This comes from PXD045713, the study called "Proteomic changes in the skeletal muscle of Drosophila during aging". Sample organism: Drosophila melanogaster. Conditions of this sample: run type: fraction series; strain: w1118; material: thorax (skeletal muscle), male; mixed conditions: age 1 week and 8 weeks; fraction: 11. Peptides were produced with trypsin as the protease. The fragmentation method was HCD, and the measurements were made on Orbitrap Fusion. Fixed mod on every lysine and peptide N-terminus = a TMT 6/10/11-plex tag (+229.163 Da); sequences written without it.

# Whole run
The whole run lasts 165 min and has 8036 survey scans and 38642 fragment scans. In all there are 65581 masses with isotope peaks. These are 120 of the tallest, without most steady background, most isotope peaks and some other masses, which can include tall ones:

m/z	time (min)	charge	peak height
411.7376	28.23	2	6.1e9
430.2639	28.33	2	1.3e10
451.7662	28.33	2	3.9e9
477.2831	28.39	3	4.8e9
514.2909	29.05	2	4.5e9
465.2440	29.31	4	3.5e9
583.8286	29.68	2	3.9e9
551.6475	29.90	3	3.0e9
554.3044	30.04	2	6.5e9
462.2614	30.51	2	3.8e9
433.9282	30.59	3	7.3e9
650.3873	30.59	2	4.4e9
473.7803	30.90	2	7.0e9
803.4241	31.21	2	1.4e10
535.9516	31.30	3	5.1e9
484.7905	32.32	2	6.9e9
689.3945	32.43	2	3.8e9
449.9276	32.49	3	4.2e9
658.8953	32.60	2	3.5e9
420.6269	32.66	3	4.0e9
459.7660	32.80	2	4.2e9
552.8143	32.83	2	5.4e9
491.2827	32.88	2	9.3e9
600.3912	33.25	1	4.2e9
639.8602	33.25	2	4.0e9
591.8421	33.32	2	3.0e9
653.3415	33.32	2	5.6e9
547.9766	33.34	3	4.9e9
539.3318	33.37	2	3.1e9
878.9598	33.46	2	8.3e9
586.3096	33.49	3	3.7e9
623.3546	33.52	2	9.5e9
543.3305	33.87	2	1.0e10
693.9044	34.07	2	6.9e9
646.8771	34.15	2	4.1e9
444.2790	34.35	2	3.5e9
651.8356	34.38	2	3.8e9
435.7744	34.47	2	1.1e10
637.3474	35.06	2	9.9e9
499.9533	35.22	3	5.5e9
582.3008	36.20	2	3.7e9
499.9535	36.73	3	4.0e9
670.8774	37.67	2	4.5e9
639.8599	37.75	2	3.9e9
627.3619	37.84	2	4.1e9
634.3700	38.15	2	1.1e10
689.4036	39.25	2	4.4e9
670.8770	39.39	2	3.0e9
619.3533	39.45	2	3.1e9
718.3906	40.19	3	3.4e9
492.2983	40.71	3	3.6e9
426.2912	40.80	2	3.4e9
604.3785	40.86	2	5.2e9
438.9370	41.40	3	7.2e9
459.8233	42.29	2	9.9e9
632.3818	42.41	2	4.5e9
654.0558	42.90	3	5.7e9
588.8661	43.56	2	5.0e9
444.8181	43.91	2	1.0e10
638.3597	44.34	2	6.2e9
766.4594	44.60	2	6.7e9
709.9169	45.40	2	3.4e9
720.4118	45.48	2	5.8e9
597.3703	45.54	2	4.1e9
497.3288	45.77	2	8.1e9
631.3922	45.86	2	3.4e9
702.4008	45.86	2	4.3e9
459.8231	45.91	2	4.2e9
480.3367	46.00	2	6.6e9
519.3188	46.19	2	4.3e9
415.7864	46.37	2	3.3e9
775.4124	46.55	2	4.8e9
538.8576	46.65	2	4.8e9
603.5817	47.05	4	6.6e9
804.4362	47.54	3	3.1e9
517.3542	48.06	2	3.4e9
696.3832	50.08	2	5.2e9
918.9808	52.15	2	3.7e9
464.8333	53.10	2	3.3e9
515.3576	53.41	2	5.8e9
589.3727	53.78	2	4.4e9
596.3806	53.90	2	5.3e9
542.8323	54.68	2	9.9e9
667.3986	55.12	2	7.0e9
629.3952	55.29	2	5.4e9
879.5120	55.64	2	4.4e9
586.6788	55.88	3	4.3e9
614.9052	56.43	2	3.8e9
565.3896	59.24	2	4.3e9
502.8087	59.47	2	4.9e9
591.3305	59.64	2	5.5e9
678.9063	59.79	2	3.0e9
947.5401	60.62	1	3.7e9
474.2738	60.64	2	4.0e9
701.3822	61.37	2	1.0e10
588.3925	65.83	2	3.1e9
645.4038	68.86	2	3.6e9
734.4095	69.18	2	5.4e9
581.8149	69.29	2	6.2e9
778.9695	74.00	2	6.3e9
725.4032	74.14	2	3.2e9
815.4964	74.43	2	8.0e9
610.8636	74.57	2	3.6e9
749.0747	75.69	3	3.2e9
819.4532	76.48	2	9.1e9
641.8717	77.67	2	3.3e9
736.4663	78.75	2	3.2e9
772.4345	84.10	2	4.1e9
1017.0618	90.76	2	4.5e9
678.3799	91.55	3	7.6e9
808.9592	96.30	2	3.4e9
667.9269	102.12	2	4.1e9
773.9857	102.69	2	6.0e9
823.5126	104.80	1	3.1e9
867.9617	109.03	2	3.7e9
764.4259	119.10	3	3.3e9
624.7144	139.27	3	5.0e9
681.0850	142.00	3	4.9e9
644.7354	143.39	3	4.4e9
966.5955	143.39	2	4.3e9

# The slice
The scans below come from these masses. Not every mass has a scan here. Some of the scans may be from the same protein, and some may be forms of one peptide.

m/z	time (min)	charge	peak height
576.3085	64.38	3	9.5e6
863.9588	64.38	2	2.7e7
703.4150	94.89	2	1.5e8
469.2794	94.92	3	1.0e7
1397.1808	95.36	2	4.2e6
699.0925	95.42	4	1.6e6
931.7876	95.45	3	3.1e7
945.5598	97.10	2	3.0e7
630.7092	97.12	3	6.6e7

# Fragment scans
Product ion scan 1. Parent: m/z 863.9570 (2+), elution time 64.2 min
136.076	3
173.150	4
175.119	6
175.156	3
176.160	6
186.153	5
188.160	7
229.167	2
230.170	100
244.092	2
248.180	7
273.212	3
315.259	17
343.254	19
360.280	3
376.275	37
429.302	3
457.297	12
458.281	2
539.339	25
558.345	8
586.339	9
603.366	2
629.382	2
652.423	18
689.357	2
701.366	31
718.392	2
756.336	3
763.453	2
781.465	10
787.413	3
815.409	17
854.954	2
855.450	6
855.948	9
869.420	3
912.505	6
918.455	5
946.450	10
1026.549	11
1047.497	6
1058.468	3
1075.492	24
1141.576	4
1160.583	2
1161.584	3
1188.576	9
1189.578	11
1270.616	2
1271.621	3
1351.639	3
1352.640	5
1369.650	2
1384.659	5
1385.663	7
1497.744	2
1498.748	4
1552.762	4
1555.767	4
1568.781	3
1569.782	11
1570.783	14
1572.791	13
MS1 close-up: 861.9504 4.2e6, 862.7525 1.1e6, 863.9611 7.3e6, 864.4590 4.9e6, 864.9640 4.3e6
Matches:
- LNEDNMELYK (almost certain, 99%)
Source protein: GH19849p (Dmel\CG6656, Q9VD68)
Interpreted peaks: 376.275: y1, 539.339: y2, 652.423: y3, 781.465: y4, 912.505: y5, 1026.549: y6, 1141.576: y7, 1270.616: y8, 1384.659: y9, 343.254: b1, 457.297: b2, 586.339: b3, 701.366: b4, 815.409: b5, 946.450: b6, 1075.492: b7, 1188.576: b8, 1351.639: b9, 763.453: y4-H2O, 1058.468: b7-NH3, 315.259: a1, 429.302: a2, 558.345: a3, 787.413: a5, 918.455: a6, 1047.497: a7, 1160.583: a8, 854.954: p-H2O++, 855.450: p-NH3++, 244.092: int NE, 136.076: immonium Y, 230.170: intact tag, 855.948: p-NH3++ isotope, 1161.584: a8 isotope, 1189.578: b8 isotope, 1271.621: y8 isotope, 1385.663: y9 isotope

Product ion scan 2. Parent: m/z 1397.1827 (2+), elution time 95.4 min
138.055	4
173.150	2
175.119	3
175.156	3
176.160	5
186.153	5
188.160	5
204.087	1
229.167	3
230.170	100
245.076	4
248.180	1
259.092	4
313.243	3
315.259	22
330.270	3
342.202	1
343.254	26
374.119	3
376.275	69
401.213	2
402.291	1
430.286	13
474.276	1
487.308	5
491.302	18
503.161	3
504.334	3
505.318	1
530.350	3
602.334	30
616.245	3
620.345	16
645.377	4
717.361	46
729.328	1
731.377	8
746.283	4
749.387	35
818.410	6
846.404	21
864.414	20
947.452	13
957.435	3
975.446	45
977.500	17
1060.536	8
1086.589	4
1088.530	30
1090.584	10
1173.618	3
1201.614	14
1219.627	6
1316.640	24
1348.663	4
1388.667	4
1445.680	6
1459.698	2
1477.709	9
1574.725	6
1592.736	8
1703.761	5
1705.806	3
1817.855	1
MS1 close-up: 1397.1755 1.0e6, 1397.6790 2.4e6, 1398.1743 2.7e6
Matches:
- ISGDDEELIDEEELLDEEDK (almost certain, 99%)
Source protein: Anamorsin homolog (CIAPIN1, Q9V3Y2)
Interpreted peaks: 376.275: y1, 491.302: y2, 620.345: y3, 749.387: y4, 864.414: y5, 977.500: y6, 1090.584: y7, 1219.627: y8, 1348.663: y9, 1477.709: y10, 1592.736: y11, 1705.806: y12, 343.254: b1, 430.286: b2, 487.308: b3, 602.334: b4, 717.361: b5, 846.404: b6, 975.446: b7, 1088.530: b8, 1201.614: b9, 1316.640: b10, 1445.680: b11, 1574.725: b12, 1703.761: b13, 474.276: y2-NH3, 731.377: y4-H2O, 1459.698: y10-H2O, 957.435: b7-H2O, 315.259: a1, 402.291: a2, 818.410: a6, 947.452: a7, 1060.536: a8, 1173.618: a9, 1388.667: p-NH3++, 245.076: int DE, 259.092: int EE, 342.202: int LID, 374.119: int DEE, 503.161: int DEEE, 230.170: intact tag

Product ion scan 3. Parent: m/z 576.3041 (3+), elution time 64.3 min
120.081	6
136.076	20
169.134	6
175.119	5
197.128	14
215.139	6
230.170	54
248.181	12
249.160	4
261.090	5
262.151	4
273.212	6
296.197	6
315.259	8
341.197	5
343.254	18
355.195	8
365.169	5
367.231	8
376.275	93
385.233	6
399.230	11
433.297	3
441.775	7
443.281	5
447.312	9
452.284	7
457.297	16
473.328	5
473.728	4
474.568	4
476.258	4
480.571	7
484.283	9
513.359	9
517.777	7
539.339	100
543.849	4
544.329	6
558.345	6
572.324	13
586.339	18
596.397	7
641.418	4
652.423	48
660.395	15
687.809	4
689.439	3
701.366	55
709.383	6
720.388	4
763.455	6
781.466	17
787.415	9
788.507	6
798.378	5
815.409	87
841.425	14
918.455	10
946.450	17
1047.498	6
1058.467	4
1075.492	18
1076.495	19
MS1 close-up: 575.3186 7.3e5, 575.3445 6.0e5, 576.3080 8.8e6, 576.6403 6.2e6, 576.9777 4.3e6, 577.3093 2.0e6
Same neutral mass as scan 1, at another charge and at about the same time. Shared peaks include that scan's b4, b5, b6, b7, y1, y2, y3 and y4.
Matches:
- LNEDNMELYK (highly likely, 90%)
Source protein: GH19849p (Dmel\CG6656, Q9VD68)
Interpreted peaks: 376.275: y1, 539.339: y2, 652.423: y3, 781.466: y4, 343.254: b1, 457.297: b2, 586.339: b3, 701.366: b4, 815.409: b5, 946.450: b6, 1075.492: b7, 763.455: y4-H2O, 798.378: b5-NH3, 1058.467: b7-NH3, 315.259: a1, 558.345: a3, 787.415: a5, 918.455: a6, 1047.498: a7, 261.090: int ME, 136.076: immonium Y, 230.170: intact tag, 1076.495: b7 isotope

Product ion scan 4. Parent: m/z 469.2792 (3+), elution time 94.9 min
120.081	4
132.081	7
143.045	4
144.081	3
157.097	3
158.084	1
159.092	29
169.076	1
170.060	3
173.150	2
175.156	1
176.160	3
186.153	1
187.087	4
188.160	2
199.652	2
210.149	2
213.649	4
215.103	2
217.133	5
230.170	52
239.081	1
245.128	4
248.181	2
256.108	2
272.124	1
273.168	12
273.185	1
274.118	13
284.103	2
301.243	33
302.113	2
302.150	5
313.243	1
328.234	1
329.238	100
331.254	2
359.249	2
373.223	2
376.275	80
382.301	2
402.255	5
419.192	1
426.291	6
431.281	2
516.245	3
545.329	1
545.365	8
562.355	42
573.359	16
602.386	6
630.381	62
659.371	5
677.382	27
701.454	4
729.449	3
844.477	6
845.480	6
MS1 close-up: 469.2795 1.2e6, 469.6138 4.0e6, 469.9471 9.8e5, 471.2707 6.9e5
Matches:
- VPFGVDWK (almost certain, 99%)
Source protein: Alanine--glyoxylate aminotransferase (Agxt, Q9W3Z3)
Interpreted peaks: 376.275: y1, 562.355: y2, 677.382: y3, 329.238: b1, 426.291: b2, 573.359: b3, 630.381: b4, 729.449: b5, 844.477: b6, 359.249: y1-NH3, 545.329: y2-NH3, 273.168: y2-NH3++, 659.371: y3-H2O, 301.243: a1, 545.365: a3, 602.386: a4, 701.454: a5, 157.097: int GV, 215.103: int VD, 217.133: int PF-CO, 245.128: int PF, 272.124: int GVD, 274.118: int DW-CO, 302.113: int DW, 302.150: int PFG, 419.192: int FGVD, 516.245: int PFGVD, 120.081: immonium F, 159.092: immonium W, 230.170: intact tag

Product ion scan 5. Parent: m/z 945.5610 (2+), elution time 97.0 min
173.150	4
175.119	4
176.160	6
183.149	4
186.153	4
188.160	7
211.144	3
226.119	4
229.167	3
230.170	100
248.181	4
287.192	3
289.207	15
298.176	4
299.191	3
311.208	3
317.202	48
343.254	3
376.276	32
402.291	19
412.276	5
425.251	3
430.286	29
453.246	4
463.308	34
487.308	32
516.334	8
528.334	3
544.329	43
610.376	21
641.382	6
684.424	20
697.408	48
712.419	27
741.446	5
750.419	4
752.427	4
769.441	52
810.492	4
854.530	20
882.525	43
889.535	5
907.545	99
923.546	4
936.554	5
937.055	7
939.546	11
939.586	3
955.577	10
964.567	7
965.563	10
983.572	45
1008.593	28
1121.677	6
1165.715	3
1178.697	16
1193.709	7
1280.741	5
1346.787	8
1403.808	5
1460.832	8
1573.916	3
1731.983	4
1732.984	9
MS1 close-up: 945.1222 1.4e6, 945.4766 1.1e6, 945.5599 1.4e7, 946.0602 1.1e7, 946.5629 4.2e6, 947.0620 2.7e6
Matches:
- SLGGPAGLTPISFSK (almost certain, 99%)
Source protein: Alanine--glyoxylate aminotransferase (Agxt, Q9W3Z3)
Interpreted peaks: 376.276: y1, 463.308: y2, 610.376: y3, 697.408: y4, 810.492: y5, 907.545: y6, 1008.593: y7, 1121.677: y8, 1178.697: y9, 1346.787: y11, 1403.808: y12, 1460.832: y13, 1573.916: y14, 317.202: b1, 430.286: b2, 487.308: b3, 544.329: b4, 641.382: b5, 712.419: b6, 769.441: b7, 882.525: b8, 983.572: b9, 1193.709: b11, 1280.741: b12, 889.535: y6-H2O, 412.276: b2-H2O, 965.563: b9-H2O, 289.207: a1, 402.291: a2, 516.334: a4, 684.424: a6, 741.446: a7, 854.530: a8, 955.577: a9, 1165.715: a11, 936.554: p-H2O++, 183.149: int PI-CO, 211.144: int PI, 226.119: int GPA, 298.176: int PIS, 230.170: intact tag, 937.055: p-H2O++ isotope

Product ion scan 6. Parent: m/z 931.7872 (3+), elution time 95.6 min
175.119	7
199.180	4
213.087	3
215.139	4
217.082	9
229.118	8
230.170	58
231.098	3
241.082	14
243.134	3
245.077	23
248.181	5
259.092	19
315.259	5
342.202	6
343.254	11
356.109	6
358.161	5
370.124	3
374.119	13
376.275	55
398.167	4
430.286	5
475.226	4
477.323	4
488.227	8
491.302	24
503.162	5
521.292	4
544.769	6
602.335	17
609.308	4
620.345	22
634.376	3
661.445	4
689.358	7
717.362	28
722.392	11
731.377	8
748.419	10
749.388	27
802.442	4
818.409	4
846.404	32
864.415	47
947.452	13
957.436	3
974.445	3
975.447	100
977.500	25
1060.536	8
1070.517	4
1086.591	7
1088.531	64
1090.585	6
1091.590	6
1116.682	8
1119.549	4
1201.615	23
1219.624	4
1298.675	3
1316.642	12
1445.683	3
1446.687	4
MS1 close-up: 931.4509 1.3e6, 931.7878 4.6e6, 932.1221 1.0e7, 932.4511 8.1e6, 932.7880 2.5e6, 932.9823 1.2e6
Same neutral mass as scan 2, in a different charge state and at about the same time. Shared peaks include that scan's y1, y2, y3, y4, y5, y6, y7 and y8.
Matches:
- ISGDDEELIDEEELLDEEDK (almost certain, 99%)
Source protein: Anamorsin homolog (CIAPIN1, Q9V3Y2)
Interpreted peaks: 376.275: y1, 491.302: y2, 620.345: y3, 749.388: y4, 864.415: y5, 977.500: y6, 1090.585: y7, 1219.624: y8, 343.254: b1, 430.286: b2, 602.335: b4, 717.362: b5, 846.404: b6, 975.447: b7, 1088.531: b8, 1201.615: b9, 1316.642: b10, 1445.683: b11, 731.377: y4-H2O, 957.436: b7-H2O, 1070.517: b8-H2O, 315.259: a1, 818.409: a6, 947.452: a7, 1060.536: a8, 215.139: int EL-CO, 217.082: int DE-CO, 229.118: int ID, 231.098: int EE-CO, 241.082: int EE-H2O, 243.134: int EL, 245.077: int DE, 259.092: int EE, 342.202: int LID, 356.109: int DEE-H2O, 358.161: int IDE, 374.119: int DEE, 503.162: int DEEE, 230.170: intact tag, 1091.590: y7 isotope, 1446.687: b11 isotope

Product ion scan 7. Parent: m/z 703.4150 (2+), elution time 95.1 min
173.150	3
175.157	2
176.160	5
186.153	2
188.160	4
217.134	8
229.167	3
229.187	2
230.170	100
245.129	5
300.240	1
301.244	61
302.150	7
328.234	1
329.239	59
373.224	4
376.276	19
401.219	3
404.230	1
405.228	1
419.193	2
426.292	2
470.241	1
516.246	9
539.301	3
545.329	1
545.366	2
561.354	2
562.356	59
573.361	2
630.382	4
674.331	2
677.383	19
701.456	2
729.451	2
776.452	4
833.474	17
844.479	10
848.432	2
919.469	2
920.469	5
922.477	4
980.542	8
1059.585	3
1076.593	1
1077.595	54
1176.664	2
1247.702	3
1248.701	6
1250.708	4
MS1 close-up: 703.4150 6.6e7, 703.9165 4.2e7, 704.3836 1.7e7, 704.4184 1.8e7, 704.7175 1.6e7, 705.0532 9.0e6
The same neutral mass as scan 4, at another charge and at about the same time. Recurring here: that scan's b2, b3, b4, b5, b6, y1, y2 and y3.
Matches:
- VPFGVDWK (almost certain, 99%)
Source protein: Alanine--glyoxylate aminotransferase (Agxt, Q9W3Z3)
Interpreted peaks: 376.276: y1, 562.356: y2, 677.383: y3, 776.452: y4, 833.474: y5, 980.542: y6, 1077.595: y7, 539.301: y7++, 329.239: b1, 426.292: b2, 573.361: b3, 630.382: b4, 729.451: b5, 844.479: b6, 545.329: y2-NH3, 1059.585: y7-H2O, 301.244: a1, 545.366: a3, 701.456: a5, 217.134: int PF-CO, 245.129: int PF, 302.150: int PFG, 401.219: int PFGV, 419.193: int FGVD, 516.246: int PFGVD, 230.170: intact tag

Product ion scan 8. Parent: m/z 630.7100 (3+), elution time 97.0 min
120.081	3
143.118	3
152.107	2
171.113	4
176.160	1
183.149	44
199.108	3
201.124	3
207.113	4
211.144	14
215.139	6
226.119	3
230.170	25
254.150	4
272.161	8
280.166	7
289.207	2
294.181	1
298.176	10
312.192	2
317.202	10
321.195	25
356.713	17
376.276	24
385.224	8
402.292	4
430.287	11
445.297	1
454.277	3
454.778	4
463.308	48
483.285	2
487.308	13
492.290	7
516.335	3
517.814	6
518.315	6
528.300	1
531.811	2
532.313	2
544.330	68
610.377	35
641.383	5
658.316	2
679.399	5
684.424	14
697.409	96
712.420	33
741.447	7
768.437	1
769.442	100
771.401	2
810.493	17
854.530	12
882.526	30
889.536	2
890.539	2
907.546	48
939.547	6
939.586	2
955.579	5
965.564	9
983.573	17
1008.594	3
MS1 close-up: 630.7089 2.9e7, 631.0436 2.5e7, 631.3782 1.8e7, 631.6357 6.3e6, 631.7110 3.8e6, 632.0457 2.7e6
Same neutral mass as scan 5, in a different charge state and at about the same time. Recurring here: that scan's b9, y1, y2, y3, y4, y5, y6 and y7.
Matches:
- SLGGPAGLTPISFSK (almost certain, 99%)
Source protein: Alanine--glyoxylate aminotransferase (Agxt, Q9W3Z3)
Interpreted peaks: 376.276: y1, 463.308: y2, 610.377: y3, 697.409: y4, 810.493: y5, 907.546: y6, 454.277: y6++, 1008.594: y7, 317.202: b1, 430.287: b2, 487.308: b3, 544.330: b4, 641.383: b5, 712.420: b6, 769.442: b7, 882.526: b8, 983.573: b9, 445.297: y2-H2O, 679.399: y4-H2O, 889.536: y6-H2O, 965.564: b9-H2O, 289.207: a1, 402.292: a2, 516.335: a4, 684.424: a6, 741.447: a7, 854.530: a8, 955.579: a9, 143.118: int LG-CO, 171.113: int LG, 183.149: int PI-CO, 199.108: int TP, 201.124: int IS, 211.144: int PI, 215.139: int LT, 226.119: int GPA, 254.150: int GLT-H2O, 272.161: int GLT, 280.166: int PIS-H2O, 294.181: int LTP-H2O, 298.176: int PIS, 312.192: int LTP, 120.081: immonium F, 230.170: intact tag, 454.778: y6++ isotope, 890.539: y6-H2O isotope

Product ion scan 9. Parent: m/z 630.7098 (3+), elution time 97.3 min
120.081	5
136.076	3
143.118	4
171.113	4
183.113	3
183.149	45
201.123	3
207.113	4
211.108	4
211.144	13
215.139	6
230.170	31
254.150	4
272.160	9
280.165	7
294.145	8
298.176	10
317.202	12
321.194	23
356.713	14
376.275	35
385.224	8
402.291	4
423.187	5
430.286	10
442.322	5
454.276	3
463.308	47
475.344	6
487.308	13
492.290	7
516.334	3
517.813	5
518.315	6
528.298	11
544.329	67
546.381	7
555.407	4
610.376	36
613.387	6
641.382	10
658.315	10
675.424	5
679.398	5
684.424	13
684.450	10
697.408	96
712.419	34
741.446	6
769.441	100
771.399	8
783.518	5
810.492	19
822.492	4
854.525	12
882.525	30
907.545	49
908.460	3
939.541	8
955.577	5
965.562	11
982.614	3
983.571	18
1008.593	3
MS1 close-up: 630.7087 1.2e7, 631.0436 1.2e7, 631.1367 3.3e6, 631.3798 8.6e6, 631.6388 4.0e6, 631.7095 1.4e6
Same neutral mass as scan 5, in a different charge state and at about the same time. Shared peaks include scan 5's b9, y1, y2, y3, y4, y5, y6 and y7.
Matches:
- SLGGPAGLTPISFSK (almost certain, 99%)
Source protein: Alanine--glyoxylate aminotransferase (Agxt, Q9W3Z3)
Interpreted peaks: 376.275: y1, 463.308: y2, 610.376: y3, 697.408: y4, 810.492: y5, 907.545: y6, 454.276: y6++, 1008.593: y7, 317.202: b1, 430.286: b2, 487.308: b3, 544.329: b4, 641.382: b5, 712.419: b6, 769.441: b7, 882.525: b8, 983.571: b9, 679.398: y4-H2O, 965.562: b9-H2O, 402.291: a2, 516.334: a4, 613.387: a5, 684.424: a6, 741.446: a7, 854.525: a8, 955.577: a9, 143.118: int LG-CO, 171.113: int LG, 183.113: int IS-H2O, 183.149: int PI-CO, 201.123: int IS, 211.144: int PI, 215.139: int LT, 254.150: int GLT-H2O, 272.160: int GLT, 280.165: int PIS-H2O, 298.176: int PIS, 120.081: immonium F, 230.170: intact tag

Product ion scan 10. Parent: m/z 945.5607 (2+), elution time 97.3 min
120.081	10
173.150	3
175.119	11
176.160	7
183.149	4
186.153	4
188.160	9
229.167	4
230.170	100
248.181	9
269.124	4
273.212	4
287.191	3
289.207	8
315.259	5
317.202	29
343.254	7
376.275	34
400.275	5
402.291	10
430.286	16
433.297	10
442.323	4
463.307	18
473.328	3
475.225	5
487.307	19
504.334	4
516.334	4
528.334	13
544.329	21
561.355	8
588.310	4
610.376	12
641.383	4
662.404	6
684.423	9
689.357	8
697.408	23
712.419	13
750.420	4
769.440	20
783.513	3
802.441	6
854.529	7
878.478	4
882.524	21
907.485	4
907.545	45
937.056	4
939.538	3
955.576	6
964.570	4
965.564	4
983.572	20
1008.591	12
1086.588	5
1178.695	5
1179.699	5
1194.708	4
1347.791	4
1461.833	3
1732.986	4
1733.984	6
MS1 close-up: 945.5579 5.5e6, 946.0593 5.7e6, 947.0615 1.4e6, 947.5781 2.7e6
The same precursor as scan 5 and at about the same time. Shared peaks include scan 5's b9, y1, y2, y3, y4, y6, y7 and y9.
Matches:
- SLGGPAGLTPISFSK (almost certain, 99%)
Source protein: Alanine--glyoxylate aminotransferase (Agxt, Q9W3Z3)
Interpreted peaks: 376.275: y1, 463.307: y2, 610.376: y3, 697.408: y4, 907.545: y6, 1008.591: y7, 1178.695: y9, 317.202: b1, 430.286: b2, 487.307: b3, 544.329: b4, 641.383: b5, 712.419: b6, 769.440: b7, 882.524: b8, 983.572: b9, 965.564: b9-H2O, 289.207: a1, 402.291: a2, 516.334: a4, 684.423: a6, 854.529: a8, 955.576: a9, 120.081: immonium F, 230.170: intact tag, 1179.699: y9 isotope

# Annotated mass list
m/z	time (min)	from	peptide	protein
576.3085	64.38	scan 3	LNEDNMELYK	GH19849p (Q9VD68)
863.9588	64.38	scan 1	LNEDNMELYK	GH19849p (Q9VD68)
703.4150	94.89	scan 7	VPFGVDWK	Agxt
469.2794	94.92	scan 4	VPFGVDWK	Agxt
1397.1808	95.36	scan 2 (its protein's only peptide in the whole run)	ISGDDEELIDEEELLDEEDK	CIAPIN1 (rests on one peptide)
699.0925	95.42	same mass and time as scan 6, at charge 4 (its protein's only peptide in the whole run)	ISGDDEELIDEEELLDEEDK	CIAPIN1 (rests on one peptide)
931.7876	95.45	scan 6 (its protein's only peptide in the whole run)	ISGDDEELIDEEELLDEEDK	CIAPIN1 (rests on one peptide)
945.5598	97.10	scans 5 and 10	SLGGPAGLTPISFSK	Agxt
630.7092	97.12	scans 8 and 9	SLGGPAGLTPISFSK	Agxt

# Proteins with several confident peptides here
- Scans 4, 5, 7, 8, 9 and 10: 2 peptides of Alanine--glyoxylate aminotransferase (Agxt, Q9W3Z3). These scans cover residues 206-220 and 322-329 of its 394 residues.